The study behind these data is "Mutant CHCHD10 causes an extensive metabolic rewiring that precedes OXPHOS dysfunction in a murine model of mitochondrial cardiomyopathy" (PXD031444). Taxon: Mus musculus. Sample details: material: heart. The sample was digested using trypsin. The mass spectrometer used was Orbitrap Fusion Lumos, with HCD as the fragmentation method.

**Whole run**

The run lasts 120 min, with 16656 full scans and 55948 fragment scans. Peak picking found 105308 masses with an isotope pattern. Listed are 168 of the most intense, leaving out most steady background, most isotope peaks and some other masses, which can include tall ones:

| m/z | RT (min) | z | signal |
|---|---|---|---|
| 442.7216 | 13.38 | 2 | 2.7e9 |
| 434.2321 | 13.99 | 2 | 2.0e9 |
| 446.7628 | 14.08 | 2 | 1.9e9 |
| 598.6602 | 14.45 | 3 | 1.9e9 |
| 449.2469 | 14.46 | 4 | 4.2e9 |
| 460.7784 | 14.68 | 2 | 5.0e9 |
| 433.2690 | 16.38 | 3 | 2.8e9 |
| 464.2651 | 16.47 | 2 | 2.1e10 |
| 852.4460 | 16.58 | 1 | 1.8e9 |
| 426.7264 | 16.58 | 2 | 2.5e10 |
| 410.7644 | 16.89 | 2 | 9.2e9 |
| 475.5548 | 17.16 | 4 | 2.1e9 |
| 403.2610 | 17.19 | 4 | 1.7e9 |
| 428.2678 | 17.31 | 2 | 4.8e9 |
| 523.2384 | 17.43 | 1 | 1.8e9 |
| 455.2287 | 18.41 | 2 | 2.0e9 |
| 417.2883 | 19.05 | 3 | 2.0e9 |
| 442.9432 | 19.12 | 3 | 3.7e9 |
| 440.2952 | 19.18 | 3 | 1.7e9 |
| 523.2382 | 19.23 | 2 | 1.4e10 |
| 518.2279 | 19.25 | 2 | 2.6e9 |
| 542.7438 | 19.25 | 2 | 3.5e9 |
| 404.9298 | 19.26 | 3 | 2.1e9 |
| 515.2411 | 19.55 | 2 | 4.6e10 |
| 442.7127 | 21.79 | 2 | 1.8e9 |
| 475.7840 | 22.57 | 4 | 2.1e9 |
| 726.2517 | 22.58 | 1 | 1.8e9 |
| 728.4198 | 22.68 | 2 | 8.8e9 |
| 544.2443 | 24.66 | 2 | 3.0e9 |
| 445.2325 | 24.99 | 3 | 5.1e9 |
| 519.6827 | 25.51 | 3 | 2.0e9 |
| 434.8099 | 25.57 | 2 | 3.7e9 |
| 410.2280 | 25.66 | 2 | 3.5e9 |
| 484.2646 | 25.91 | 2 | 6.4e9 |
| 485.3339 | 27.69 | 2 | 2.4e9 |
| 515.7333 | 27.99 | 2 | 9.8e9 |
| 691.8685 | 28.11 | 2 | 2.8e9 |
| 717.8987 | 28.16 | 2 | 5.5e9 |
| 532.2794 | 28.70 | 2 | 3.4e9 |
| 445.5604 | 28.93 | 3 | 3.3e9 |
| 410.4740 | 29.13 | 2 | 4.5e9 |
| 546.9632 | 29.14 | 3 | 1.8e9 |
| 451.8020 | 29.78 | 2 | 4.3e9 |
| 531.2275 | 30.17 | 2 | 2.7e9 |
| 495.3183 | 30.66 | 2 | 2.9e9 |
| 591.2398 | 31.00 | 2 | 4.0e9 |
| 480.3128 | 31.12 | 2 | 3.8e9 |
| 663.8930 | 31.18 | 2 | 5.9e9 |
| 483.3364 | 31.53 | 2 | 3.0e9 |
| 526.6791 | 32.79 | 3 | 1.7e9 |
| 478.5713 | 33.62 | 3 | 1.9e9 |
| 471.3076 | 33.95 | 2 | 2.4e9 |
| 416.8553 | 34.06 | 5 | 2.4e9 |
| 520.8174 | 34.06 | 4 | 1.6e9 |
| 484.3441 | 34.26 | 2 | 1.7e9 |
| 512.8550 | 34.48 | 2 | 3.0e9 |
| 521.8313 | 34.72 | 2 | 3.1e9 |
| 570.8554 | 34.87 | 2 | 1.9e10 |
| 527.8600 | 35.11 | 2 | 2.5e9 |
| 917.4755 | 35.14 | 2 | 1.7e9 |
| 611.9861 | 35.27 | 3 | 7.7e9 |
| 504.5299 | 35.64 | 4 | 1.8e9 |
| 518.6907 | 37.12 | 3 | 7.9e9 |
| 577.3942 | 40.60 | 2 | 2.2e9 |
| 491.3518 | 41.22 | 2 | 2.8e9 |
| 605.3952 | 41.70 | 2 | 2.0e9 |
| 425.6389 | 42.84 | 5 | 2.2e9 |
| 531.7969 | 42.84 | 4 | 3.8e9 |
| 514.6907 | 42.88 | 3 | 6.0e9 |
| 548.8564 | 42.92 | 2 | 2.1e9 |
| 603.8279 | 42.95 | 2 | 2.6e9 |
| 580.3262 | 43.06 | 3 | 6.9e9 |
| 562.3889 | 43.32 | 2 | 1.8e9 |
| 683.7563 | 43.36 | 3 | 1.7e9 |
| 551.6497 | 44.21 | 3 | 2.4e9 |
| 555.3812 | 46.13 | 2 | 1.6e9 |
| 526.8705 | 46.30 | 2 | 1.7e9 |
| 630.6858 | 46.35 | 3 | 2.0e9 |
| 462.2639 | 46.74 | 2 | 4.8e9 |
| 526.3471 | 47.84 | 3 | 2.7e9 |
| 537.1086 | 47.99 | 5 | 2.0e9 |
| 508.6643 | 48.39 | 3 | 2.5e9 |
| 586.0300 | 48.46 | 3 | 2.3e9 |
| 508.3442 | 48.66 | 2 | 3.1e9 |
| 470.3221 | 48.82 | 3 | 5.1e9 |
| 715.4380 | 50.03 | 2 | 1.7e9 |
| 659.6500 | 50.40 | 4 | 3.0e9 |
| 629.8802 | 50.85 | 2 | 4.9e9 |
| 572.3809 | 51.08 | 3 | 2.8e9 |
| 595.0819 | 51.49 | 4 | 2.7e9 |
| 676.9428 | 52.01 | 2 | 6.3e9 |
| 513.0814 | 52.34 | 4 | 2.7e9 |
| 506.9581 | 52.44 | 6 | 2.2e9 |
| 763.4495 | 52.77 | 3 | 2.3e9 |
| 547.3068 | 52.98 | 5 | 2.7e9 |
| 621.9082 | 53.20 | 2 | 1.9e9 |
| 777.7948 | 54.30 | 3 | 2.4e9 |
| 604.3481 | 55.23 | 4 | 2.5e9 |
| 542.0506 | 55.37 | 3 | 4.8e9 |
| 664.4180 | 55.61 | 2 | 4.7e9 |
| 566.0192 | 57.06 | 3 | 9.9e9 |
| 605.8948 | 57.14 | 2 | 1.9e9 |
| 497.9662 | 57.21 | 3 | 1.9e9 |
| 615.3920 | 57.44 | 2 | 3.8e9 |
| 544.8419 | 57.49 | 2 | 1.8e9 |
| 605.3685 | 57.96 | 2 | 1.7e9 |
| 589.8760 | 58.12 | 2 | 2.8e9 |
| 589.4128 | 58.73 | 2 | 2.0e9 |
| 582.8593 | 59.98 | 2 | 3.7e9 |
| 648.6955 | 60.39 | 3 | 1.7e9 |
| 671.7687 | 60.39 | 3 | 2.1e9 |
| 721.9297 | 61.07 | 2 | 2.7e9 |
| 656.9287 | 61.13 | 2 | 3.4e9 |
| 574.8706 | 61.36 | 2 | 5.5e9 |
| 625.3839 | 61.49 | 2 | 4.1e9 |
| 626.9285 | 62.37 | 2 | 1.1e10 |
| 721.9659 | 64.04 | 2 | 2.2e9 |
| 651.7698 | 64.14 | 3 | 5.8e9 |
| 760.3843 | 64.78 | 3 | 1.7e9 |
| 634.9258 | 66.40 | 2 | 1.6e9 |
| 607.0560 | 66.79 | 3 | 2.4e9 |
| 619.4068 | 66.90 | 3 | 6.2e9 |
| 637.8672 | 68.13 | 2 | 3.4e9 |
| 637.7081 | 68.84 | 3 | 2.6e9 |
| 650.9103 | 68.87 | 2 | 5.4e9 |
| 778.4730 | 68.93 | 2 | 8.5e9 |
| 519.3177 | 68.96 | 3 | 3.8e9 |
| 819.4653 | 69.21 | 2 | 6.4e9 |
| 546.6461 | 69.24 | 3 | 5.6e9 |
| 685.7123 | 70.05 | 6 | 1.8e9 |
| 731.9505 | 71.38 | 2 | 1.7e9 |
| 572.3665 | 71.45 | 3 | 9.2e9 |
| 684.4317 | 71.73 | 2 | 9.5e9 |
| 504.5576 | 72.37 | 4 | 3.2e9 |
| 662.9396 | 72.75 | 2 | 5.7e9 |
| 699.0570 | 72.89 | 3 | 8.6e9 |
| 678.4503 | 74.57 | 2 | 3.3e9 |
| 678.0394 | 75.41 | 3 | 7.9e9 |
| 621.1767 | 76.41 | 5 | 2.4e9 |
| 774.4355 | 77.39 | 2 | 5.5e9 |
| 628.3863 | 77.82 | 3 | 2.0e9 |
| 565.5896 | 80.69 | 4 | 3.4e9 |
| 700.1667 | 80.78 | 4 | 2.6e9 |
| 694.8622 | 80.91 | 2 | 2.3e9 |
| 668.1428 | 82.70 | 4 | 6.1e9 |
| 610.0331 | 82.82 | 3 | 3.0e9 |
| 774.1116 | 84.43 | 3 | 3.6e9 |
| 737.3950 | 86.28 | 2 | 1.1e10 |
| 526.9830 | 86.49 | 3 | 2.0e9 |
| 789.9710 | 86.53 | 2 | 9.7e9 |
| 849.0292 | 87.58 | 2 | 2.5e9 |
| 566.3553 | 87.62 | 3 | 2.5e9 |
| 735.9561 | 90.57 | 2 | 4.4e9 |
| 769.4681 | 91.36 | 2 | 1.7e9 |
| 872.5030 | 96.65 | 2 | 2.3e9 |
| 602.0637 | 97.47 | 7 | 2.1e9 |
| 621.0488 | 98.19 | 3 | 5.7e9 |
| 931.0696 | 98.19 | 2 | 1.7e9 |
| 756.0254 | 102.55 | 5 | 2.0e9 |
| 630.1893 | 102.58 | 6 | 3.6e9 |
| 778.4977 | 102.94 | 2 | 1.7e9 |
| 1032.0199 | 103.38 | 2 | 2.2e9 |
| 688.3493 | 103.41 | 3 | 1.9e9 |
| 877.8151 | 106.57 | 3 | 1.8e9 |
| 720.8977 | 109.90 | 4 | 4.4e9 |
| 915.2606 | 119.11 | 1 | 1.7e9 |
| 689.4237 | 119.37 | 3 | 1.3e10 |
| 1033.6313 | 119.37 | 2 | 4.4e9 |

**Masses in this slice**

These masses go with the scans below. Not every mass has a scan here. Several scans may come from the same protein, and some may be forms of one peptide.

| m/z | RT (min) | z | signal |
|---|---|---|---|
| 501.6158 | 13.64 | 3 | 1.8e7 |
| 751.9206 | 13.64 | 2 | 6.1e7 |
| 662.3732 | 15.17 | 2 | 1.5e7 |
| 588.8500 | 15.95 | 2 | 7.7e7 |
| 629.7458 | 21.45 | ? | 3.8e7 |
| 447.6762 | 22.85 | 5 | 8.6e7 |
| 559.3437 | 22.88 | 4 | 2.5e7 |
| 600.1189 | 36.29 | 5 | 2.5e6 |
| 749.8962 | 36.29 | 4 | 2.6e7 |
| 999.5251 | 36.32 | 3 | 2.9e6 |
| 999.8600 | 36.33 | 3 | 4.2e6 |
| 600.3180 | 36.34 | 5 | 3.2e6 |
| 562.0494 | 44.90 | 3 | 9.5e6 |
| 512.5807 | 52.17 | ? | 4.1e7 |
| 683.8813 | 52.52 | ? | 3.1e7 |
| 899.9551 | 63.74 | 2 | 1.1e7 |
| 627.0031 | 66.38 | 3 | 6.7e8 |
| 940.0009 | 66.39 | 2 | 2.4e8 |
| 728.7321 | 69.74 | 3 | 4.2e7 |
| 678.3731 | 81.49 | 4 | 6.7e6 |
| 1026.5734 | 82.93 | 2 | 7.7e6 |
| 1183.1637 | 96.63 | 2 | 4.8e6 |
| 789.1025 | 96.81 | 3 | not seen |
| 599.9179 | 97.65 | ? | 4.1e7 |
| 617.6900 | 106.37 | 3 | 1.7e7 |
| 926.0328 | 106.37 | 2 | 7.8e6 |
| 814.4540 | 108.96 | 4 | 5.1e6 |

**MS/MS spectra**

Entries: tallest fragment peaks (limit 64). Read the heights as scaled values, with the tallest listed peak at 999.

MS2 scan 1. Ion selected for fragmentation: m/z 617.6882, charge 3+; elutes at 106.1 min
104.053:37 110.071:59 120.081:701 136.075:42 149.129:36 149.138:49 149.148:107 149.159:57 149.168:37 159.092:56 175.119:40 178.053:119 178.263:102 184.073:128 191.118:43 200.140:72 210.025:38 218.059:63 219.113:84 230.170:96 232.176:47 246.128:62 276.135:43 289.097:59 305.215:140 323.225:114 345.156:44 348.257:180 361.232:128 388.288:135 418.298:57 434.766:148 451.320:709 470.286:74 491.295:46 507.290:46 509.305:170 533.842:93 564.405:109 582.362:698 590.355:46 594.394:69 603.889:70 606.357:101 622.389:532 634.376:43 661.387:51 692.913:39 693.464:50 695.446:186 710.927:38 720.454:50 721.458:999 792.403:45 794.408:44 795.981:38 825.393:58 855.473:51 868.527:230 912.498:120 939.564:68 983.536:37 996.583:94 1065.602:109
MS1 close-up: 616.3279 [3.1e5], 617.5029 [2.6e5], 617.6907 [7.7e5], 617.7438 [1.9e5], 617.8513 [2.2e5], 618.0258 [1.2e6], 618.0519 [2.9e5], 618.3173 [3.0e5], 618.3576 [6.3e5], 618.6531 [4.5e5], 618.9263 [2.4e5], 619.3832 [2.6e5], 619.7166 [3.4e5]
Marked peaks:
  451.32 y1 +K[TMTpro]
  582.36 y2 +M
  695.45 y3 +L
  855.47 y4 +C[Carbamidomethyl]
  912.50 y5 +G
  983.54 y6 +A
  509.31 b2 +[TMTpro]-GF
  622.39 b3 +L
  721.46 b4 +V
  868.53 b5 +F
  939.56 b6 +A
  996.58 b7 +G
  491.30 b2-H2O
  594.39 a3
  693.46 a4
  191.12 FA-CO internal
  218.06 GC[Carbamidomethyl] internal
  219.11 FA internal
  276.14 FAG internal
  289.10 AGC[Carbamidomethyl] internal
  104.05 imm(M)
  120.08 imm(F)
  305.22 whole tag
ID: [TMTpro]-GFLVFAGC[Carbamidomethyl]LMK[TMTpro]
Confidence: near certain, 99%
Source protein: D-beta-hydroxybutyrate dehydrogenase, mitochondrial (Bdh1, Q80XN0)

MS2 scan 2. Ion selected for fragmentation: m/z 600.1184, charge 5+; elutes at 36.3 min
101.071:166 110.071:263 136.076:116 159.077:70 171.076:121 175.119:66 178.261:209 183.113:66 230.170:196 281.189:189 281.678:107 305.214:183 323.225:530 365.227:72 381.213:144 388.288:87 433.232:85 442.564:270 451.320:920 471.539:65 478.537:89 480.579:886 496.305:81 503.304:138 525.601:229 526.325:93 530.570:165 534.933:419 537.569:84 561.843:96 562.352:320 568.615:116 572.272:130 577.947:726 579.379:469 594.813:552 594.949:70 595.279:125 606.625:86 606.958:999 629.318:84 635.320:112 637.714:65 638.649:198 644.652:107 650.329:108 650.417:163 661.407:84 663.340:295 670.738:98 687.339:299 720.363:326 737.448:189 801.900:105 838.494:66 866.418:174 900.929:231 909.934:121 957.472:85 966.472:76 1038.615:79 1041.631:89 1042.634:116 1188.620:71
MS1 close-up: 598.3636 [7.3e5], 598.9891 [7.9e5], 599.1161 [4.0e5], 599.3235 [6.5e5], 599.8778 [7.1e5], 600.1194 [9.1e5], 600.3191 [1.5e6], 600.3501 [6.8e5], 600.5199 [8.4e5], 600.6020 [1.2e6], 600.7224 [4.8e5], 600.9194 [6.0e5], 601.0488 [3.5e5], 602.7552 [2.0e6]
Marked peaks:
  451.32 y1 +K[TMTpro]
  579.38 y2 +Q
  650.42 y3 +A
  737.45 y4 +S
  838.49 y5 +T
  1188.62 b8
  594.81 b8++
  663.34 b9++ +H
  442.56 b9+++
  720.36 b10++ +N
  480.58 b10+++
  801.90 b11++ +Y
  534.93 b11+++
  866.42 b12++ +E
  577.95 b12+++
  909.93 b13++ +S
  606.96 b13+++
  966.47 b14++ +I
  644.65 b14+++
  687.34 b15+++ +Q
  562.35 y2-NH3
  281.68 y2-NH3++
  900.93 b13-H2O++
  957.47 b14-H2O++
  159.08 SA internal
  101.07 imm(Q)
  110.07 imm(H)
  136.08 imm(Y)
  305.21 whole tag
ID: [TMTpro]-RAPEEVSDHNYESIQVTSAQK[TMTpro]
Confidence: near certain, 99%
Source protein: Delta(3,5)-Delta(2,4)-dienoyl-CoA isomerase, mitochondrial (Ech1, O35459)

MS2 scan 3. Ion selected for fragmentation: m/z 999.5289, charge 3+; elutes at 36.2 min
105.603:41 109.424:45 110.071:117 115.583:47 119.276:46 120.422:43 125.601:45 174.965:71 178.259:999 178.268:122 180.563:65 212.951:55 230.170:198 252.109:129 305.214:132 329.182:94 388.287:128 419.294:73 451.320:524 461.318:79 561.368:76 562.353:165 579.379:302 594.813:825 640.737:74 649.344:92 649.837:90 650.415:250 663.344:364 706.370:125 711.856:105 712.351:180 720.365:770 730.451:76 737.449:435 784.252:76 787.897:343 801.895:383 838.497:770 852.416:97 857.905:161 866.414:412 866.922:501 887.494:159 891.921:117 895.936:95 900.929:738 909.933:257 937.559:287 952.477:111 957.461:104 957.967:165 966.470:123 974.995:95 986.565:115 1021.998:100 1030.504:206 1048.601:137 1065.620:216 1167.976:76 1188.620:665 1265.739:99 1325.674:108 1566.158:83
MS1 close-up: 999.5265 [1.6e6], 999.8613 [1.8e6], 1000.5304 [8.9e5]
The same neutral mass as scan 2, in a different charge state and at about the same time. Recurring here: that scan's b12++, b13++, b14++, y1, y2, y3, y4 and y5.
Marked peaks:
  451.32 y1 +K[TMTpro]
  579.38 y2 +Q
  650.42 y3 +A
  737.45 y4 +S
  838.50 y5 +T
  937.56 y6 +V
  1065.62 y7 +Q
  1265.74 y9 +SI
  461.32 b1 +[TMTpro]-R
  887.49 b5
  986.57 b6 +V
  1188.62 b8 +SD
  594.81 b8++
  1325.67 b9 +H
  663.34 b9++
  720.37 b10++ +N
  801.90 b11++ +Y
  866.41 b12++ +E
  909.93 b13++ +S
  966.47 b14++ +I
  1030.50 b15++ +Q
  561.37 y2-H2O
  562.35 y2-NH3
  1048.60 y7-NH3
  711.86 b10-NH3++
  857.91 b12-NH3++
  900.93 b13-H2O++
  957.46 b14-H2O++
  957.97 b14-NH3++
  1022.00 b15-NH3++
  252.11 HN internal
  329.18 SIQ internal
  110.07 imm(H)
  305.21 whole tag
  712.35 b10-NH3++ M+1
  866.92 b12++ M+1
ID: [TMTpro]-RAPEEVSDHNYESIQVTSAQK[TMTpro]
Confidence: near certain, 99%
Source protein: Delta(3,5)-Delta(2,4)-dienoyl-CoA isomerase, mitochondrial (Ech1, O35459)

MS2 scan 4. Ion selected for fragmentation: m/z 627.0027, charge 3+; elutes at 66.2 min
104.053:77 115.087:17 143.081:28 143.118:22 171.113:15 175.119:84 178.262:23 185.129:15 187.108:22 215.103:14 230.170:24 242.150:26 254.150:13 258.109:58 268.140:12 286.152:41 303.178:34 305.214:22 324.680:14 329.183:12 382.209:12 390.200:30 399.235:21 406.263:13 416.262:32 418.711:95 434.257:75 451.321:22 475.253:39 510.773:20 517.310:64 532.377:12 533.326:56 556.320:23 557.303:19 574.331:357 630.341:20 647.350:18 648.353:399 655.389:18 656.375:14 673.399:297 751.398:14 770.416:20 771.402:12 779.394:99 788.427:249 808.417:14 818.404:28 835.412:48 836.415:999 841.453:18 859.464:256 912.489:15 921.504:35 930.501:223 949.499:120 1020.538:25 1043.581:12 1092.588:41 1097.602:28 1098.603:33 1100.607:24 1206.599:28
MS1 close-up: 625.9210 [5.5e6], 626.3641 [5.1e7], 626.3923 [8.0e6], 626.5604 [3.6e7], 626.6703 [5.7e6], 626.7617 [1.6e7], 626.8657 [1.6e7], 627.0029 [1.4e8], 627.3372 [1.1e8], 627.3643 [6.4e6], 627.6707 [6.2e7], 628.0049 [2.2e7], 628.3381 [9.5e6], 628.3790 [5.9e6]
Marked peaks:
  175.12 y1 +R
  303.18 y2 +Q
  416.26 y3 +L
  517.31 y4 +T
  574.33 y5 +G
  673.40 y6 +V
  788.43 y7 +D
  859.46 y8 +A
  930.50 y9 +A
  1043.58 y10 +L
  1100.61 y11 +G
  434.26 b1 +[TMTpro]-E
  533.33 b2 +V
  648.35 b3 +D
  779.39 b4 +M
  836.42 b5 +G
  949.50 b6 +L
  1020.54 b7 +A
  1206.60 b9 +AD
  286.15 y2-NH3
  399.24 y3-NH3
  556.32 y5-H2O
  557.30 y5-NH3
  655.39 y6-H2O
  656.38 y6-NH3
  770.42 y7-H2O
  771.40 y7-NH3
  841.45 y8-H2O
  912.49 y9-H2O
  630.34 b3-H2O
  818.40 b5-H2O
  406.26 a1
  751.40 a4
  808.42 a5
  921.50 a6
  115.09 AA-CO internal
  143.08 AA internal
  143.12 GL-CO internal
  171.11 GL internal
  185.13 LA internal
  187.11 VD-CO internal
  215.10 VD internal
  242.15 LQ internal
  258.11 AAD internal
  104.05 imm(M)
  305.21 whole tag
ID: [TMTpro]-EVDMGLAADVGTLQR
Confidence: near certain, 99%
Source protein: Delta(3,5)-Delta(2,4)-dienoyl-CoA isomerase, mitochondrial (Ech1, O35459)

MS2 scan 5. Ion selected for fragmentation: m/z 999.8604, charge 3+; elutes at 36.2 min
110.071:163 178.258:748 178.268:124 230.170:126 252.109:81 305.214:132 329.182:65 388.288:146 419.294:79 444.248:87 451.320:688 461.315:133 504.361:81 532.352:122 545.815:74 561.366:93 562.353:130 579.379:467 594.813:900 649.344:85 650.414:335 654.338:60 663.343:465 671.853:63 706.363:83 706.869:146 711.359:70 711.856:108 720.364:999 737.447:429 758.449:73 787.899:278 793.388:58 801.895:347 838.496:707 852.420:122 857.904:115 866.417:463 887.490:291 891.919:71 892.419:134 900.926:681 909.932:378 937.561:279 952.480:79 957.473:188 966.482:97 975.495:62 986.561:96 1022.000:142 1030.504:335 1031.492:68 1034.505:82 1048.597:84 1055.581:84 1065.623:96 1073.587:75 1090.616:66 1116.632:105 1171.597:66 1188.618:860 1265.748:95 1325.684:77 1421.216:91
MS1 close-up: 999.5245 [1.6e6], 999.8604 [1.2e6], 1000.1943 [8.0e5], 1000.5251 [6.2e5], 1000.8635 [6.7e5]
Marked peaks:
  451.32 y1 +K[TMTpro]
  579.38 y2 +Q
  650.41 y3 +A
  737.45 y4 +S
  838.50 y5 +T
  937.56 y6 +V
  1065.62 y7 +Q
  1265.75 y9 +SI
  461.32 b1 +[TMTpro]-R
  532.35 b2 +A
  758.45 b4 +PE
  887.49 b5 +E
  444.25 b5++
  986.56 b6 +V
  1073.59 b7 +S
  1188.62 b8 +D
  594.81 b8++
  1325.68 b9 +H
  663.34 b9++
  720.36 b10++ +N
  801.90 b11++ +Y
  866.42 b12++ +E
  909.93 b13++ +S
  966.48 b14++ +I
  1030.50 b15++ +Q
  561.37 y2-H2O
  562.35 y2-NH3
  1048.60 y7-NH3
  1055.58 b7-H2O
  1171.60 b8-NH3
  654.34 b9-H2O++
  711.36 b10-H2O++
  711.86 b10-NH3++
  793.39 b11-NH3++
  857.90 b12-NH3++
  900.93 b13-H2O++
  957.47 b14-H2O++
  1022.00 b15-NH3++
  504.36 a2
  252.11 HN internal
  329.18 SIQ internal
  110.07 imm(H)
  305.21 whole tag
ID: [TMTpro]-RAPEEVSDHNYESIQVTSAQK[TMTpro] via the M+1 peak
Confidence: near certain, 99%
Source protein: Delta(3,5)-Delta(2,4)-dienoyl-CoA isomerase, mitochondrial (Ech1, O35459)

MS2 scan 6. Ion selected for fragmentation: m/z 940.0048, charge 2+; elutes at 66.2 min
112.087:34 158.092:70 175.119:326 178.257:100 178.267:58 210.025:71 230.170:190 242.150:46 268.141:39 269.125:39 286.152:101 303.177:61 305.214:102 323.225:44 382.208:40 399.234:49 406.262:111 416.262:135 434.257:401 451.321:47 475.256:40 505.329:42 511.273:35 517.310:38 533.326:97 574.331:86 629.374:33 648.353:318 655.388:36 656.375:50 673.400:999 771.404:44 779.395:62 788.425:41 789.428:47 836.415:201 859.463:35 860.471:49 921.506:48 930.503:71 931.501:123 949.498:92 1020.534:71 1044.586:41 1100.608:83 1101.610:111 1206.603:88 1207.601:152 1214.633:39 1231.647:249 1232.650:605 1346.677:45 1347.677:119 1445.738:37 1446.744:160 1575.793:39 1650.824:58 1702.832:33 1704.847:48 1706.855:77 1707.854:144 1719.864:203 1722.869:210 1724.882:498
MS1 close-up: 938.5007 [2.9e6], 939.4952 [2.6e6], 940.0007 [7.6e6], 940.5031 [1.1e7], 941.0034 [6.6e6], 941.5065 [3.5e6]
Same neutral mass as scan 4, in a different charge state and at about the same time. Recurring here: scan 4's y3, y4, y5, y6, y7, y8, y9 and y11.
Marked peaks:
  175.12 y1 +R
  303.18 y2 +Q
  416.26 y3 +L
  517.31 y4 +T
  574.33 y5 +G
  673.40 y6 +V
  788.43 y7 +D
  859.46 y8 +A
  930.50 y9 +A
  1100.61 y11 +GL
  1231.65 y12 +M
  1346.68 y13 +D
  1445.74 y14 +V
  434.26 b1 +[TMTpro]-E
  533.33 b2 +V
  648.35 b3 +D
  779.40 b4 +M
  836.42 b5 +G
  949.50 b6 +L
  1020.53 b7 +A
  1206.60 b9 +AD
  158.09 y1-NH3
  286.15 y2-NH3
  399.23 y3-NH3
  655.39 y6-H2O
  656.38 y6-NH3
  771.40 y7-NH3
  406.26 a1
  505.33 a2
  921.51 a6
  242.15 LQ internal
  112.09 imm(R-NH3)
  305.21 whole tag
  1101.61 y11 M+1
ID: [TMTpro]-EVDMGLAADVGTLQR
Confidence: near certain, 99%
Source protein: Delta(3,5)-Delta(2,4)-dienoyl-CoA isomerase, mitochondrial (Ech1, O35459)

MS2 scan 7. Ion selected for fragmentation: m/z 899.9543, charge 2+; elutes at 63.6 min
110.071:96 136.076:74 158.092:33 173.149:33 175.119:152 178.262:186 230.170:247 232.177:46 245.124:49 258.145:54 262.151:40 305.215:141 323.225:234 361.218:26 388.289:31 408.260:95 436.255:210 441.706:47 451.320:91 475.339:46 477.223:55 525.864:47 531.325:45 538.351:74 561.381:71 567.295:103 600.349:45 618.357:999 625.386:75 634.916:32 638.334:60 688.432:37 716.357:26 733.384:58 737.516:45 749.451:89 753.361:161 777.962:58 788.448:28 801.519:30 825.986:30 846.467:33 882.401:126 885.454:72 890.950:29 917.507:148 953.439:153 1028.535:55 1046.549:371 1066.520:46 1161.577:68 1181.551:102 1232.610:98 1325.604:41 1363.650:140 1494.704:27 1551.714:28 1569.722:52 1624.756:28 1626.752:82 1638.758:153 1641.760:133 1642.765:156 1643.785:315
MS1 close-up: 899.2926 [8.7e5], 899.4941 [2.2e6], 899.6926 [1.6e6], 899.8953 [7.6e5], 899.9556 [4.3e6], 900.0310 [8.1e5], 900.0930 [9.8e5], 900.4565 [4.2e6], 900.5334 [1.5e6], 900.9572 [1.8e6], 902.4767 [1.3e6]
Marked peaks:
  175.12 y1 +R
  262.15 y2 +S
  361.22 y3 +V
  531.33 y5 +GL
  618.36 y6 +S
  733.38 y7 +D
  846.47 y8 +L
  917.51 y9 +A
  1046.55 y10 +E
  1161.58 y11 +D
  1232.61 y12 +A
  1363.65 y13 +M
  436.26 b1 +[TMTpro]-M
  567.30 b2 +M
  638.33 b3 +A
  753.36 b4 +D
  882.40 b5 +E
  953.44 b6 +A
  1066.52 b7 +L
  1181.55 b8 +D
  1325.60 b10 +SG
  158.09 y1-NH3
  245.12 y2-NH3
  600.35 y6-H2O
  716.36 y7-NH3
  1028.54 y10-H2O
  408.26 a1
  890.95 prec-H2O++
  258.15 SGL internal
  305.22 whole tag
ID: [TMTpro]-MMADEALDSGLVSR
Confidence: near certain, 99%
Source protein: Delta(3,5)-Delta(2,4)-dienoyl-CoA isomerase, mitochondrial (Ech1, O35459)

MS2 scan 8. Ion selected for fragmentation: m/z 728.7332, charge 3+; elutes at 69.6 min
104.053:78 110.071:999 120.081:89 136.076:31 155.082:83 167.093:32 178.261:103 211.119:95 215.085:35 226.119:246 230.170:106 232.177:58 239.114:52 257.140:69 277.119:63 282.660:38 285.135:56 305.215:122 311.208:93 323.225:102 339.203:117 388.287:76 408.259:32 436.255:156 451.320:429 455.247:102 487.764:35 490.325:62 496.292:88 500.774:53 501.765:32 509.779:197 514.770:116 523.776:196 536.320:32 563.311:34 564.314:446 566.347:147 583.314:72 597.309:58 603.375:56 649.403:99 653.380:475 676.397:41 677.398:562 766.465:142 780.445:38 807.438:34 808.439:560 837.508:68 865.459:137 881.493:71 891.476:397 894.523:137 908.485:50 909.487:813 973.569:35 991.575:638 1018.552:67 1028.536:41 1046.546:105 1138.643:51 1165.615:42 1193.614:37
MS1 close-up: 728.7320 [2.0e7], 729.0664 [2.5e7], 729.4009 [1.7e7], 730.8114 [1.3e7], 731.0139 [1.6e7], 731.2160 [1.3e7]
Marked peaks:
  451.32 y1 +K[TMTpro]
  566.35 y2 +D
  653.38 y3 +S
  766.47 y4 +I
  837.51 y5 +A
  894.52 y6 +G
  991.58 y7 +P
  496.29 y7++
  1138.64 y8 +F
  436.26 b1 +[TMTpro]-M
  564.31 b2 +Q
  677.40 b3 +I
  808.44 b4 +M
  909.49 b5 +T
  1046.55 b6 +H
  523.78 b6++
  1193.61 b7 +F
  597.31 b7++
  973.57 y7-H2O
  891.48 b5-H2O
  1028.54 b6-H2O
  514.77 b6-H2O++
  408.26 a1
  536.32 a2
  649.40 a3
  780.45 a4
  881.49 a5
  1018.55 a6
  1165.62 a7
  155.08 PG internal
  211.12 TH-CO internal
  226.12 PGA internal
  239.11 TH internal
  257.14 HF-CO internal
  285.14 HF internal
  339.20 PGAI internal
  104.05 imm(M)
  110.07 imm(H)
  120.08 imm(F)
  305.22 whole tag
ID: [TMTpro]-MQIMTHFPGAISDK[TMTpro]
Confidence: near certain, 99%
Source protein: D-beta-hydroxybutyrate dehydrogenase, mitochondrial (Bdh1, Q80XN0)

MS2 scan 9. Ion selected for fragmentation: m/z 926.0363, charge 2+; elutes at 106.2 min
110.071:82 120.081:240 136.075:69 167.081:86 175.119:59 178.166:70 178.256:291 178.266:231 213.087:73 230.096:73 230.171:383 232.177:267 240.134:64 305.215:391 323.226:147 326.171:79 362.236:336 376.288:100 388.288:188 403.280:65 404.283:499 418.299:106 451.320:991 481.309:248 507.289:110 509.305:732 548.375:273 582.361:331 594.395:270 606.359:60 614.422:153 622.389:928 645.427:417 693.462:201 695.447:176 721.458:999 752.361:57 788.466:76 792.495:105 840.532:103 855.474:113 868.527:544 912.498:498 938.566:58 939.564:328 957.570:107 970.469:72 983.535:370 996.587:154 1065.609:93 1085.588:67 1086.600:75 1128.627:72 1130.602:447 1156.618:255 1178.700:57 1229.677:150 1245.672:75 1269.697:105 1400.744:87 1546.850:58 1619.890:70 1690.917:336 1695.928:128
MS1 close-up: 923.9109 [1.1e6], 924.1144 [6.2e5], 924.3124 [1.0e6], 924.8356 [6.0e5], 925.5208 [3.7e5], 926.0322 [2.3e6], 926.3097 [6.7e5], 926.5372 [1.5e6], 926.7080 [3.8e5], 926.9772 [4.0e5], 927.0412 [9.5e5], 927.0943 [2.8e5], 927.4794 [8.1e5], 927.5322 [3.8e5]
The same neutral mass as scan 1, at another charge and at about the same time. Shared peaks include scan 1's b6, b7, y1, y2, y3, y4, y5 and y6.
Marked peaks:
  451.32 y1 +K[TMTpro]
  582.36 y2 +M
  695.45 y3 +L
  855.47 y4 +C[Carbamidomethyl]
  912.50 y5 +G
  983.54 y6 +A
  1130.60 y7 +F
  1229.68 y8 +V
  362.24 b1 +[TMTpro]-G
  509.31 b2 +F
  622.39 b3 +L
  721.46 b4 +V
  868.53 b5 +F
  939.56 b6 +A
  996.59 b7 +G
  1156.62 b8 +C[Carbamidomethyl]
  1269.70 b9 +L
  1400.74 b10 +M
  481.31 a2
  594.40 a3
  693.46 a4
  840.53 a5
  1128.63 a8
  120.08 imm(F)
  305.22 whole tag
ID: [TMTpro]-GFLVFAGC[Carbamidomethyl]LMK[TMTpro]
Confidence: very likely, 90%
Source protein: D-beta-hydroxybutyrate dehydrogenase, mitochondrial (Bdh1, Q80XN0)
Probably co-isolated: [TMTpro]-VPITQNPC[Carbamidomethyl]PPLK[TMTpro]EC[Carbamidomethyl]PPC[Carbamidomethyl]AAPDLLGGPSVFIFPPK[TMTpro], charge 5, m/z 926.11; its peaks: y2 548.38, b3 614.42, y3 645.43, y4 792.50, b6 957.57

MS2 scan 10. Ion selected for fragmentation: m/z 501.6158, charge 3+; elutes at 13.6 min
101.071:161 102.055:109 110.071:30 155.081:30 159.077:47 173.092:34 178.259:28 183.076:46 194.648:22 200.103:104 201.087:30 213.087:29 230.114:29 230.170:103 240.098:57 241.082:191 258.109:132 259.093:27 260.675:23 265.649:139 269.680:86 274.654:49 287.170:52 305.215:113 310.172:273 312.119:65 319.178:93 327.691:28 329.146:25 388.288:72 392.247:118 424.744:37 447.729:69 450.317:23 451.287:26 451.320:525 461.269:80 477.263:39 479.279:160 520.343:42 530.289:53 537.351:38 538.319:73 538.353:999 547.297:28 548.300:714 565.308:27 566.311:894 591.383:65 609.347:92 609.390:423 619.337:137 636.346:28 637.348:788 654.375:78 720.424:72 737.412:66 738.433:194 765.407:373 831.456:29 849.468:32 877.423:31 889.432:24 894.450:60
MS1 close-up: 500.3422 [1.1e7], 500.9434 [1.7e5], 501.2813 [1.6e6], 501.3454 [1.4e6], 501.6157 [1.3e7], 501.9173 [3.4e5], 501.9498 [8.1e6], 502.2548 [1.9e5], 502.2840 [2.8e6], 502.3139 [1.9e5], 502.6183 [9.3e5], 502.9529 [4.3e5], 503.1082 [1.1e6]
Marked peaks:
  451.32 y1 +K[TMTpro]
  538.35 y2 +S
  269.68 y2++
  609.39 y3 +A
  738.43 y4 +E
  392.25 b1 +[TMTpro]-S
  479.28 b2 +S
  566.31 b3 +S
  637.35 b4 +A
  765.41 b5 +Q
  894.45 b6 +E
  520.34 y2-H2O
  260.68 y2-H2O++
  591.38 y3-H2O
  720.42 y4-H2O
  849.47 y5-NH3
  424.74 y5-H2O++
  547.30 y8-H2O++
  461.27 b2-H2O
  548.30 b3-H2O
  619.34 b4-H2O
  877.42 b6-NH3
  451.29 a2
  538.32 a3
  737.41 a5
  159.08 SA internal
  173.09 EA-CO internal
  183.08 EA-H2O internal
  200.10 AQ internal
  201.09 EA internal
  230.11 QE-CO internal
  240.10 QE-H2O internal
  258.11 QE internal
  329.15 AQE internal
  101.07 imm(Q)
  102.06 imm(E)
  305.22 whole tag
ID: [TMTpro]-SSSAQEASK[TMTpro]
Confidence: near certain, 99%
Source protein: Delta(3,5)-Delta(2,4)-dienoyl-CoA isomerase, mitochondrial (Ech1, O35459)

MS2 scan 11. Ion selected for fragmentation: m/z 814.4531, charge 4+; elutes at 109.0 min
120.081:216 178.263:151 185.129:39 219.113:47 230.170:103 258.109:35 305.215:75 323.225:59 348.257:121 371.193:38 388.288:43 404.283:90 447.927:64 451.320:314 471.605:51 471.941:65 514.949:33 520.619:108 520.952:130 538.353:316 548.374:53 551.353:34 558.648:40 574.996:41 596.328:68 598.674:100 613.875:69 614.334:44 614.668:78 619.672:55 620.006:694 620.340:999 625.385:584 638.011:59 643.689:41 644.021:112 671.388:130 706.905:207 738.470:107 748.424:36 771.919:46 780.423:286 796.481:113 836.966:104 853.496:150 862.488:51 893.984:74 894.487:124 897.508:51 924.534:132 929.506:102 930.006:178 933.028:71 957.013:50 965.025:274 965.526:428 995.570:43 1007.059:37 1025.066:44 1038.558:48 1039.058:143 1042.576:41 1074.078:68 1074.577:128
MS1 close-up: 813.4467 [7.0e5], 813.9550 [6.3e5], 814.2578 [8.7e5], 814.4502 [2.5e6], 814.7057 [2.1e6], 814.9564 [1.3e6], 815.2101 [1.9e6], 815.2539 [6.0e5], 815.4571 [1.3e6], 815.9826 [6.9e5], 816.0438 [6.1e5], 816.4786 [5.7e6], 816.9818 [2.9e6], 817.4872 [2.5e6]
Marked peaks:
  451.32 y1 +K[TMTpro]
  538.35 y2 +S
  625.39 y3 +S
  738.47 y4 +I
  853.50 y5 +D
  924.53 y6 +A
  995.57 y7 +A
  404.28 b1 +[TMTpro]-V
  551.35 b2 +F
  613.88 b5++ +QDK[TMTpro]
  671.39 b6++ +D
  706.91 b7++ +A
  780.42 b8++ +M[Oxidation]
  836.97 b9++ +L
  893.98 b10++ +N
  929.51 b11++ +A
  965.03 b12++ +A
  1038.56 b13++ +F
  1074.08 b14++ +A
  185.13 AL internal
  219.11 AF internal
  258.11 AAD internal
  371.19 LAAD internal
  120.08 imm(F)
  305.22 whole tag
  894.49 b10++ M+1
  930.01 b11++ M+1
  965.53 b12++ M+1
  1074.58 b14++ M+1
ID: [TMTpro]-VFQDK[TMTpro]DAM[Oxidation]LNAAFALAADISSK[TMTpro]
Confidence: near certain, 99%
Source protein: Delta(3,5)-Delta(2,4)-dienoyl-CoA isomerase, mitochondrial (Ech1, O35459)

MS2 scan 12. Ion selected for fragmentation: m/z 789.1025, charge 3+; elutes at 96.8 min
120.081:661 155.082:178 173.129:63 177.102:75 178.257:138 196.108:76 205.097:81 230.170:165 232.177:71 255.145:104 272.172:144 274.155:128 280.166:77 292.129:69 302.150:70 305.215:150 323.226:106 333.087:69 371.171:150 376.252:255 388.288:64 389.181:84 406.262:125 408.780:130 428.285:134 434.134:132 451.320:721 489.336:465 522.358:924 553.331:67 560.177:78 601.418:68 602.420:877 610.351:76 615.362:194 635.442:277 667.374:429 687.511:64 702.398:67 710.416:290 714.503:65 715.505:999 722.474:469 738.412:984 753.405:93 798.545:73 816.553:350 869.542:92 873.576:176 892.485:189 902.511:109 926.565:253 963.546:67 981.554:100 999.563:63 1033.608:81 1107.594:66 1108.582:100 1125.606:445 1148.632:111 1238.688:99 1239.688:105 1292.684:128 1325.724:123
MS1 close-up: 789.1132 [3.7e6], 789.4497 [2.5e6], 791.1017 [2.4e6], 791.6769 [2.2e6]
Marked peaks:
  451.32 y1 +K[TMTpro]
  522.36 y2 +A
  635.44 y3 +L
  722.47 y4 +S
  869.54 y5 +F
  926.57 y6 +G
  376.25 b1 +[TMTpro]-A
  489.34 b2 +I
  602.42 b3 +L
  715.51 b4 +I
  816.55 b5 +T
  873.58 b6 +G
  1033.61 b7 +C[Carbamidomethyl]
  1148.63 b8 +D
  1292.68 b10 +SG
  798.55 b5-H2O
  687.51 a4
  177.10 GF-CO internal
  205.10 GF internal
  292.13 SGF internal
  333.09 GC[Carbamidomethyl]D internal
  434.13 TGC[Carbamidomethyl]D internal
  120.08 imm(F)
  305.22 whole tag
ID: [TMTpro]-AILITGC[Carbamidomethyl]DSGFGFSLAK[TMTpro]
Confidence: very likely, 90%
Source protein: D-beta-hydroxybutyrate dehydrogenase, mitochondrial (Bdh1, Q80XN0)

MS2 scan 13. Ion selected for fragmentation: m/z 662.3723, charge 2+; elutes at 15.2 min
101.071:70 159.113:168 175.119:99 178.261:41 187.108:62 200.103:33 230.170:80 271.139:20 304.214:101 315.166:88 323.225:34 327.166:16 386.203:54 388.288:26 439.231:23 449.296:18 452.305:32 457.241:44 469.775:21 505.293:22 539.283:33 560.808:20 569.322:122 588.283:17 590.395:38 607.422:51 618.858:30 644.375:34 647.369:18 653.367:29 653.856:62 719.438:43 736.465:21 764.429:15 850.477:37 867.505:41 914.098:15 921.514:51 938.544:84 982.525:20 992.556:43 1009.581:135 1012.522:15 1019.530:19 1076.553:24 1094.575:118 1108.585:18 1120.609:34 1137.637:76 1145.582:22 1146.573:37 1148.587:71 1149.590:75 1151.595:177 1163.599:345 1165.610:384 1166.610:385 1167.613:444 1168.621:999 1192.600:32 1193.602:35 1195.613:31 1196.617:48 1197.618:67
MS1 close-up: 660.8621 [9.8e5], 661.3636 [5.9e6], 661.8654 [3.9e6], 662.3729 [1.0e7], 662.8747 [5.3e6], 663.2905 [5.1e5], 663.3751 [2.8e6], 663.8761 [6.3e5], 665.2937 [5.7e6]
Marked peaks:
  175.12 y1 +R
  607.42 y2 +K[TMTpro]
  736.47 y3 +E
  867.51 y4 +M
  938.54 y5 +A
  469.78 y5++
  1009.58 y6 +A
  505.29 y6++
  1137.64 y7 +Q
  569.32 y7++
  618.86 y8++ +V
  187.11 b2 +SV
  315.17 b3 +Q
  386.20 b4 +A
  457.24 b5 +A
  588.28 b6 +M
  590.40 y2-NH3
  719.44 y3-NH3
  850.48 y4-NH3
  921.51 y5-NH3
  992.56 y6-NH3
  1120.61 y7-NH3
  560.81 y7-NH3++
  439.23 b5-H2O
  159.11 a2
  653.37 prec-H2O++
  653.86 prec-NH3++
  271.14 QAA internal
  764.43 AMEK[TMTpro] internal
  101.07 imm(Q)
ID: SVQAAMEK[TMTpro]R
Confidence: near certain, 99%
Source protein: Delta(3,5)-Delta(2,4)-dienoyl-CoA isomerase, mitochondrial (Ech1, O35459)

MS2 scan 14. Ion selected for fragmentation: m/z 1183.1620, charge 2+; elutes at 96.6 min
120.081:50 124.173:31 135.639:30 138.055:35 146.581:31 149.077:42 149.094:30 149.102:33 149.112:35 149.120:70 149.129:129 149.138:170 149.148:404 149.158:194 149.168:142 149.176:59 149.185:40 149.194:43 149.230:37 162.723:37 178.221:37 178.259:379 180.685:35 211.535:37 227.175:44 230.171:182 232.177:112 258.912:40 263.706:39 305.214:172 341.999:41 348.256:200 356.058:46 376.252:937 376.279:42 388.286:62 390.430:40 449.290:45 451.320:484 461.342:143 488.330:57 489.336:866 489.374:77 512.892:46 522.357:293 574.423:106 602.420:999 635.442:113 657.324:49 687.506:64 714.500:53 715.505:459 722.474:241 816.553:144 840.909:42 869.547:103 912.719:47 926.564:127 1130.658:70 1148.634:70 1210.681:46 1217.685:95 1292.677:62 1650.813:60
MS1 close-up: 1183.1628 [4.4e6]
The same neutral mass as scan 12, at another charge and at about the same time. Recurring here: scan 12's b8, b10, y1, y2, y3, y4, y5 and y6.
Marked peaks:
  451.32 y1 +K[TMTpro]
  522.36 y2 +A
  635.44 y3 +L
  722.47 y4 +S
  869.55 y5 +F
  926.56 y6 +G
  1130.66 y8 +GF
  1217.69 y9 +S
  1650.81 y13
  376.25 b1 +[TMTpro]-A
  489.34 b2 +I
  602.42 b3 +L
  715.51 b4 +I
  816.55 b5 +T
  1148.63 b8 +GC[Carbamidomethyl]D
  1292.68 b10 +SG
  348.26 a1
  461.34 a2
  574.42 a3
  687.51 a4
  227.18 IL internal
  120.08 imm(F)
  305.21 whole tag
ID: [TMTpro]-AILITGC[Carbamidomethyl]DSGFGFSLAK[TMTpro]
Confidence: near certain, 99%
Source protein: D-beta-hydroxybutyrate dehydrogenase, mitochondrial (Bdh1, Q80XN0)

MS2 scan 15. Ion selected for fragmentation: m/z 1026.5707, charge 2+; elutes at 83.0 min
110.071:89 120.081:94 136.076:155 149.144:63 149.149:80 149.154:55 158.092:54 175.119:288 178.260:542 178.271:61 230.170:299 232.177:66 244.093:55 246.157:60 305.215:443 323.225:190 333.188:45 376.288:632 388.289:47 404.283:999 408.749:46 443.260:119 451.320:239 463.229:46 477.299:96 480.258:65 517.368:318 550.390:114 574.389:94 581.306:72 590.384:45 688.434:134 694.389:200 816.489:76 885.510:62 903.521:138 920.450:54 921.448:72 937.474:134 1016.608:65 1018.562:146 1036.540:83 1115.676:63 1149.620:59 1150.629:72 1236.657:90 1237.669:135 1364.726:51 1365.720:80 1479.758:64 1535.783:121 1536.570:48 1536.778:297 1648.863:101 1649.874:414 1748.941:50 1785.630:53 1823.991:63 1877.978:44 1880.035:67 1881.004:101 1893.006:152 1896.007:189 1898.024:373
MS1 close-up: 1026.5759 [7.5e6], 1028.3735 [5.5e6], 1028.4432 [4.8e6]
Marked peaks:
  175.12 y1 +R
  246.16 y2 +A
  333.19 y3 +S
  480.26 y4 +F
  581.31 y5 +T
  694.39 y6 +L
  937.47 y8 +NE
  1036.54 y9 +V
  1149.62 y10 +L
  1236.66 y11 +S
  1364.73 y12 +Q
  1535.78 y14 +GN
  1648.86 y15 +I
  404.28 b1 +[TMTpro]-V
  517.37 b2 +I
  574.39 b3 +G
  688.43 b4 +N
  816.49 b5 +Q
  903.52 b6 +S
  1016.61 b7 +L
  1115.68 b8 +V
  158.09 y1-NH3
  463.23 y4-NH3
  920.45 y8-NH3
  885.51 b6-H2O
  376.29 a1
  244.09 NE internal
  120.08 imm(F)
  305.22 whole tag
  1150.63 y10 M+1
  1237.67 y11 M+1
  1365.72 y12 M+1
ID: [TMTpro]-VIGNQSLVNELTFSAR
Confidence: very likely, 90%
Source protein: Delta(3,5)-Delta(2,4)-dienoyl-CoA isomerase, mitochondrial (Ech1, O35459)

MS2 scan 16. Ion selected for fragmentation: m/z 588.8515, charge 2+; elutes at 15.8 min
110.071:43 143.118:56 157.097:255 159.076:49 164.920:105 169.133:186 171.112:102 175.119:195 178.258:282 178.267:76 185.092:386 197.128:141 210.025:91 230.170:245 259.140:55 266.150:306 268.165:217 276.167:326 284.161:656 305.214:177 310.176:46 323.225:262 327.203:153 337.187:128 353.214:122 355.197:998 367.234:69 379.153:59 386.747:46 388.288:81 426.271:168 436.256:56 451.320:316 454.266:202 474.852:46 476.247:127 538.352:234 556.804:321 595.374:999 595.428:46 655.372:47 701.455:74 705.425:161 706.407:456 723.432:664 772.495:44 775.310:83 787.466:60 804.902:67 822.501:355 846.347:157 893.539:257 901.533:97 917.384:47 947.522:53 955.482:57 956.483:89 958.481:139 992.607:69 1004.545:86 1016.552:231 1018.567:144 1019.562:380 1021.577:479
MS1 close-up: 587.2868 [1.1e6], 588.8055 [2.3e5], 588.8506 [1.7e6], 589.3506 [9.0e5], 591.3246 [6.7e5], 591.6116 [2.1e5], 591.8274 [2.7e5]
Marked peaks:
  451.32 y1 +K[TMTpro]
  538.35 y2 +S
  595.37 y3 +G
  723.43 y4 +Q
  822.50 y5 +V
  893.54 y6 +A
  992.61 y7 +V
  185.09 b2 +SP
  284.16 b3 +V
  355.20 b4 +A
  454.27 b5 +V
  705.43 y4-H2O
  706.41 y4-NH3
  353.21 y4-H2O++
  266.15 b3-H2O
  337.19 b4-H2O
  436.26 b5-H2O
  157.10 a2
  327.20 a4
  426.27 a5
  143.12 VA-CO internal
  169.13 PV-CO internal
  171.11 VA internal
  197.13 PV internal
  268.17 PVA internal
  367.23 PVAV internal
  305.21 whole tag
ID: SPVAVQGSK[TMTpro]
Confidence: near certain, 99%
Source protein: Delta(3,5)-Delta(2,4)-dienoyl-CoA isomerase, mitochondrial (Ech1, O35459)

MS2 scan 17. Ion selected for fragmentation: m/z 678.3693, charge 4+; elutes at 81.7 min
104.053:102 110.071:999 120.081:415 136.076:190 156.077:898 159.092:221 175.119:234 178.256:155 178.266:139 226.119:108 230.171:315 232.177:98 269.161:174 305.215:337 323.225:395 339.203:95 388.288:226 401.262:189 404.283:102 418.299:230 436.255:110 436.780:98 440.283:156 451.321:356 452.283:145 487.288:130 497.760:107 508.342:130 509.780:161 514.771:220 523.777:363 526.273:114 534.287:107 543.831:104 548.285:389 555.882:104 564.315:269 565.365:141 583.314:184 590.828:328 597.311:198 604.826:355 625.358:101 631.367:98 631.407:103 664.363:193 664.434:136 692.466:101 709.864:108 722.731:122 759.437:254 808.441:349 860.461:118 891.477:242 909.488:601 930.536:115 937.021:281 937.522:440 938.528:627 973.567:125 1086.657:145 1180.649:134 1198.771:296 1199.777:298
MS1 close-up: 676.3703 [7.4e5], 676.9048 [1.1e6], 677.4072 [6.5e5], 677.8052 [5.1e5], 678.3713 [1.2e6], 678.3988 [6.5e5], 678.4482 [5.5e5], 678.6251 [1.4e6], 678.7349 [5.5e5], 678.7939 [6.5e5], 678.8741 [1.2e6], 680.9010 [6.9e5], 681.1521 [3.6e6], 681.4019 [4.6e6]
Against scan 8, this peptide measures about 526.27 Da heavier. Shared peaks include scan 8's b1, b2, b4, b5, b6++ and b7++. Shifted by that mass, divided by the ion's charge: that scan's y7++ to 759.44 (y11++ here).
Marked peaks:
  156.08 y1 +H
  269.16 y2 +I
  759.44 y11++
  436.26 b1 +[TMTpro]-M
  564.32 b2 +Q
  808.44 b4 +IM
  909.49 b5 +T
  523.78 b6++ +H
  597.31 b7++ +F
  709.86 b10++ +PGA
  722.73 b14+++
  891.48 b5-H2O
  514.77 b6-H2O++
  226.12 PGA internal
  339.20 PGAI internal
  104.05 imm(M)
  110.07 imm(H)
  120.08 imm(F)
  136.08 imm(Y)
  305.22 whole tag
ID: [TMTpro]-MQIMTHFPGAISDK[TMTpro]IYIH
Confidence: very likely, 90%
Source protein: D-beta-hydroxybutyrate dehydrogenase, mitochondrial (Bdh1, Q80XN0)

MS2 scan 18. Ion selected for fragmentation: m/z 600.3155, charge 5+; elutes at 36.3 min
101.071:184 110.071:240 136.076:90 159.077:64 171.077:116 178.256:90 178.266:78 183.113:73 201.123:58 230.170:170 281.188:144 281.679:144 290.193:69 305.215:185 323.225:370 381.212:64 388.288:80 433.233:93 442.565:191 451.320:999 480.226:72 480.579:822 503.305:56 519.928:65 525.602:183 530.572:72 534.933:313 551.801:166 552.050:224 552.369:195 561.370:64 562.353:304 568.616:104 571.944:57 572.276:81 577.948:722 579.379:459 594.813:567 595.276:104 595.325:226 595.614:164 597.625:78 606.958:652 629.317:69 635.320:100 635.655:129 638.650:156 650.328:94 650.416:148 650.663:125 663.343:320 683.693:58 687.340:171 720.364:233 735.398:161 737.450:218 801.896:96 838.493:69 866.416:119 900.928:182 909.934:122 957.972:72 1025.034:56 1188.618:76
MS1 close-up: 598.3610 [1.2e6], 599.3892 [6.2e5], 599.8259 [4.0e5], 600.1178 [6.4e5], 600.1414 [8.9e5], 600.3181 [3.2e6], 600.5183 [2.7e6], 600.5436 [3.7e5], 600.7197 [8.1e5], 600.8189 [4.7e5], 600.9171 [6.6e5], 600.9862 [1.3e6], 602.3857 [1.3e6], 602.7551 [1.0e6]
Against scan 3, the neutral mass is about 0.98 Da heavier. The peaks in common include scan 3's b11++, b12++, b13++, y1, y2, y3, y4 and y5.
Marked peaks:
  451.32 y1 +K[TMTpro]
  579.38 y2 +Q
  290.19 y2++
  650.42 y3 +A
  737.45 y4 +S
  838.49 y5 +T
  1188.62 b8
  594.81 b8++
  663.34 b9++ +H
  442.57 b9+++
  720.36 b10++ +N
  480.58 b10+++
  801.90 b11++ +Y
  534.93 b11+++
  866.42 b12++ +E
  577.95 b12+++
  909.93 b13++ +S
  606.96 b13+++
  561.37 y2-H2O
  562.35 y2-NH3
  281.68 y2-NH3++
  900.93 b13-H2O++
  159.08 SA internal
  183.11 SI-H2O internal
  201.12 SI internal
  101.07 imm(Q)
  110.07 imm(H)
  136.08 imm(Y)
  305.22 whole tag
ID: [TMTpro]-RAPEEVSDHNYESIQ[Deamidated]VTSAQK[TMTpro]
Confidence: toss-up, 50%
Other possibilities: [TMTpro]-RAPEEVSDHNYESIQVTSAQK[TMTpro] via the M+1 peak, toss-up, 40%
Source protein: Delta(3,5)-Delta(2,4)-dienoyl-CoA isomerase, mitochondrial (Ech1, O35459)

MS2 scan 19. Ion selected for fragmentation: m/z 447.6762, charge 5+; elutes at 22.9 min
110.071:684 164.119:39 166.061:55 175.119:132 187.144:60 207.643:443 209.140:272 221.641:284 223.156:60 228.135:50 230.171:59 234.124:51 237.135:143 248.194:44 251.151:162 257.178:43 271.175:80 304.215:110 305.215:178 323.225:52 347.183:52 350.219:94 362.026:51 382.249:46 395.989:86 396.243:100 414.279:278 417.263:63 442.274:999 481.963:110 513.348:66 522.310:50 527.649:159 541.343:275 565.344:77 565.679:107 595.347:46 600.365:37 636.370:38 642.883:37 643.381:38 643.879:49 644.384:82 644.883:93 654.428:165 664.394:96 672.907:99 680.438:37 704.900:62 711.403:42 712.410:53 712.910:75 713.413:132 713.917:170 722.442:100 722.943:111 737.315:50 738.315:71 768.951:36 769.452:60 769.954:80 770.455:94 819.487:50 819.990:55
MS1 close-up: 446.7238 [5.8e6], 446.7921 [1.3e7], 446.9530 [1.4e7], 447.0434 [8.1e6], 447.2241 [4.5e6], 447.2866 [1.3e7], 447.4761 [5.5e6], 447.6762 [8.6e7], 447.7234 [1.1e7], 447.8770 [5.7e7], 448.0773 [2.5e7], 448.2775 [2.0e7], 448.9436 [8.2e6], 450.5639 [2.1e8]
Marked peaks:
  175.12 y1 +R
  304.22 y2++ +K[TMTpro]
  417.26 y4++ +PE
  672.91 y8++
  722.44 y9++ +V
  481.96 y9+++
  527.65 y10+++ +H
  565.34 y11+++ +L
  442.27 b1 +[TMTpro]-H
  221.64 b1++
  541.34 b2 +V
  271.18 b2++
  654.43 b3 +L
  396.24 b4++ +H
  600.37 y7-NH3++
  664.39 y8-NH3++
  414.28 a1
  513.35 a2
  209.14 HV-CO internal
  223.16 LH-CO internal
  228.14 VQ internal
  237.14 HV internal
  251.15 LH internal
  350.22 VLH internal
  110.07 imm(H)
  305.22 whole tag
  565.68 y11+++ M+1
  722.94 y9++ M+1
ID: [TMTpro]-HVLHVQLNRPEK[TMTpro]R
Confidence: near certain, 99%
Source protein: Delta(3,5)-Delta(2,4)-dienoyl-CoA isomerase, mitochondrial (Ech1, O35459)

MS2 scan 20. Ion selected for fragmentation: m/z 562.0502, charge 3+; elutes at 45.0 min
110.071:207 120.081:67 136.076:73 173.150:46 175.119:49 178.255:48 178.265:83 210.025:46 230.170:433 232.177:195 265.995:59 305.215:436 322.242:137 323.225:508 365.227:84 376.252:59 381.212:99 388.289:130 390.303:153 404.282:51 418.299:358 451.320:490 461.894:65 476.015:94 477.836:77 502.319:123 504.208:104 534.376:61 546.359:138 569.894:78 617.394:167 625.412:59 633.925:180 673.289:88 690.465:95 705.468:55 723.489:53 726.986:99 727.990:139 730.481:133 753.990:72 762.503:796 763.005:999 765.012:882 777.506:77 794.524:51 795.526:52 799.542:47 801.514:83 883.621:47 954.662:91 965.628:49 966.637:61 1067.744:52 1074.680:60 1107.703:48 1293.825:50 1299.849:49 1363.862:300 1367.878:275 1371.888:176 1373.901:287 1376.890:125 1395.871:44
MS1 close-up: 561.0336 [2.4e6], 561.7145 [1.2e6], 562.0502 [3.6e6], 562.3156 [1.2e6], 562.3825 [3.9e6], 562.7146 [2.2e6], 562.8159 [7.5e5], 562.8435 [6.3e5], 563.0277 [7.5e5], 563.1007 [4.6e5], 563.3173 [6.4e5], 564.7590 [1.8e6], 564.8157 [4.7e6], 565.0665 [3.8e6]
Marked peaks:
  451.32 y1 +K[TMTpro]
  883.62 y2 +K[TMTpro]
  954.66 y3 +A
  477.84 y3++
  1067.74 y4 +I
  534.38 y4++
  569.89 y5++ +A
  633.93 y6++ +Q
  418.30 b1 +[TMTpro]-I
  546.36 b2 +Q
  617.39 b3 +A
  730.48 b4 +I
  801.51 b5 +A
  625.41 y6-NH3++
  390.30 a1
  305.22 whole tag
ID: [TMTpro]-IQAIAK[TMTpro]K[TMTpro]
Confidence: near certain, 99%
Source protein: D-beta-hydroxybutyrate dehydrogenase, mitochondrial (Bdh1, Q80XN0)

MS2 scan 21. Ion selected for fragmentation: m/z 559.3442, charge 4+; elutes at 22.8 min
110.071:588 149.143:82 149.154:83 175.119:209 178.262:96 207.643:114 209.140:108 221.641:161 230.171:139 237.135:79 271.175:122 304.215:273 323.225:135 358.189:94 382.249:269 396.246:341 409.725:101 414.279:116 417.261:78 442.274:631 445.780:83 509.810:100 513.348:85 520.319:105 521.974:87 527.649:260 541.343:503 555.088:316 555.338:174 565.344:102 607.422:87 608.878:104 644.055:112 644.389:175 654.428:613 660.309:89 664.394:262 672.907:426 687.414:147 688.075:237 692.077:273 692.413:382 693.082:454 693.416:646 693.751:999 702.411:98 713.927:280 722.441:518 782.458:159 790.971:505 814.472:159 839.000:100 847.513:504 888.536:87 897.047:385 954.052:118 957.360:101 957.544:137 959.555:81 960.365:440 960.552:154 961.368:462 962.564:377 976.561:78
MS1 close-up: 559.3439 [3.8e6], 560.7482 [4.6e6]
Same neutral mass as scan 19, in a different charge state and at about the same time. Shared peaks include scan 19's b4++, y1, y2++, y4++, y8++, y9++, y10+++ and y11+++.
Marked peaks:
  175.12 y1 +R
  607.42 y2 +K[TMTpro]
  304.22 y2++
  417.26 y4++ +PE
  608.88 y7++ +LNR
  672.91 y8++ +Q
  722.44 y9++ +V
  790.97 y10++ +H
  527.65 y10+++
  847.51 y11++ +L
  565.34 y11+++
  897.05 y12++ +V
  442.27 b1 +[TMTpro]-H
  221.64 b1++
  541.34 b2 +V
  271.18 b2++
  654.43 b3 +L
  396.25 b4++ +H
  445.78 b5++ +V
  509.81 b6++ +Q
  814.47 b11++
  687.41 b12+++ +K[TMTpro]
  664.39 y8-NH3++
  713.93 y9-NH3++
  782.46 y10-NH3++
  839.00 y11-NH3++
  888.54 y12-NH3++
  692.41 b9-H2O++
  414.28 a1
  513.35 a2
  555.09 prec-NH3++++
  209.14 HV-CO internal
  237.14 HV internal
  110.07 imm(H)
  555.34 prec-NH3++++ M+1
ID: [TMTpro]-HVLHVQLNRPEK[TMTpro]R
Confidence: near certain, 99%
Source protein: Delta(3,5)-Delta(2,4)-dienoyl-CoA isomerase, mitochondrial (Ech1, O35459)

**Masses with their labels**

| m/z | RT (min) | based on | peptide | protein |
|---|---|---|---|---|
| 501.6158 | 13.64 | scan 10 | [TMTpro]-SSSAQEASK[TMTpro] | Ech1 |
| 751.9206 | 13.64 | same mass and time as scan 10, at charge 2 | [TMTpro]-SSSAQEASK[TMTpro] | Ech1 |
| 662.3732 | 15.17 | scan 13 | SVQAAMEK[TMTpro]R | Ech1 |
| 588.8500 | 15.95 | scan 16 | SPVAVQGSK[TMTpro] | Ech1 |
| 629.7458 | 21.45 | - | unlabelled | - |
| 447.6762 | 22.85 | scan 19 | [TMTpro]-HVLHVQLNRPEK[TMTpro]R | Ech1 |
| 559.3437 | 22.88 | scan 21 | [TMTpro]-HVLHVQLNRPEK[TMTpro]R | Ech1 |
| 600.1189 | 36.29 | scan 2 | [TMTpro]-RAPEEVSDHNYESIQVTSAQK[TMTpro] | Ech1 |
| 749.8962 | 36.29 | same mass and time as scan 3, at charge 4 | [TMTpro]-RAPEEVSDHNYESIQVTSAQK[TMTpro] | Ech1 |
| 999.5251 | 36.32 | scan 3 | [TMTpro]-RAPEEVSDHNYESIQVTSAQK[TMTpro] | Ech1 |
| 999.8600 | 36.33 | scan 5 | [TMTpro]-RAPEEVSDHNYESIQVTSAQK[TMTpro] via the M+1 peak | Ech1 |
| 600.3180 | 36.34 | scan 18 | [TMTpro]-RAPEEVSDHNYESIQ[Deamidated]VTSAQK[TMTpro] (uncertain) | Ech1 |
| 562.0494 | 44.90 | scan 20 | [TMTpro]-IQAIAK[TMTpro]K[TMTpro] | Bdh1 |
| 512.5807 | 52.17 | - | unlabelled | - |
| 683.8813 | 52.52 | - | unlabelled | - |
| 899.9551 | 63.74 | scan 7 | [TMTpro]-MMADEALDSGLVSR | Ech1 |
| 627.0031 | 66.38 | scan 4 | [TMTpro]-EVDMGLAADVGTLQR | Ech1 |
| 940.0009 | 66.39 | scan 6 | [TMTpro]-EVDMGLAADVGTLQR | Ech1 |
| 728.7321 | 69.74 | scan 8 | [TMTpro]-MQIMTHFPGAISDK[TMTpro] | Bdh1 |
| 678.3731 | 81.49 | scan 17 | [TMTpro]-MQIMTHFPGAISDK[TMTpro]IYIH | Bdh1 |
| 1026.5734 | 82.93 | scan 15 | [TMTpro]-VIGNQSLVNELTFSAR | Ech1 |
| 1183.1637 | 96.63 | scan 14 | [TMTpro]-AILITGC[Carbamidomethyl]DSGFGFSLAK[TMTpro] | Bdh1 |
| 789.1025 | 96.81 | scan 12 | [TMTpro]-AILITGC[Carbamidomethyl]DSGFGFSLAK[TMTpro] | Bdh1 |
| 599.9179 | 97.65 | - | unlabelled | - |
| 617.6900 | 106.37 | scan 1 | [TMTpro]-GFLVFAGC[Carbamidomethyl]LMK[TMTpro] | Bdh1 |
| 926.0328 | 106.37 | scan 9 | [TMTpro]-GFLVFAGC[Carbamidomethyl]LMK[TMTpro] | Bdh1 |
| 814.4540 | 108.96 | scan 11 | [TMTpro]-VFQDK[TMTpro]DAM[Oxidation]LNAAFALAADISSK[TMTpro] | Ech1 |

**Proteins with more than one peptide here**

- Scans 1, 8, 9, 12, 14, 17 and 20: 5 peptides of D-beta-hydroxybutyrate dehydrogenase, mitochondrial (Bdh1, Q80XN0). These scans cover residues 57-73, 79-89, 253-259 and 326-343 of its 343 residues.
- Scans 2, 3, 4, 5, 6, 7, 10, 11, 13, 15, 16, 18, 19 and 21: 9 peptides of Delta(3,5)-Delta(2,4)-dienoyl-CoA isomerase, mitochondrial (Ech1, O35459). These scans cover residues 35-77, 196-210, 214-229, 231-275 and 309-317 of its 327 residues.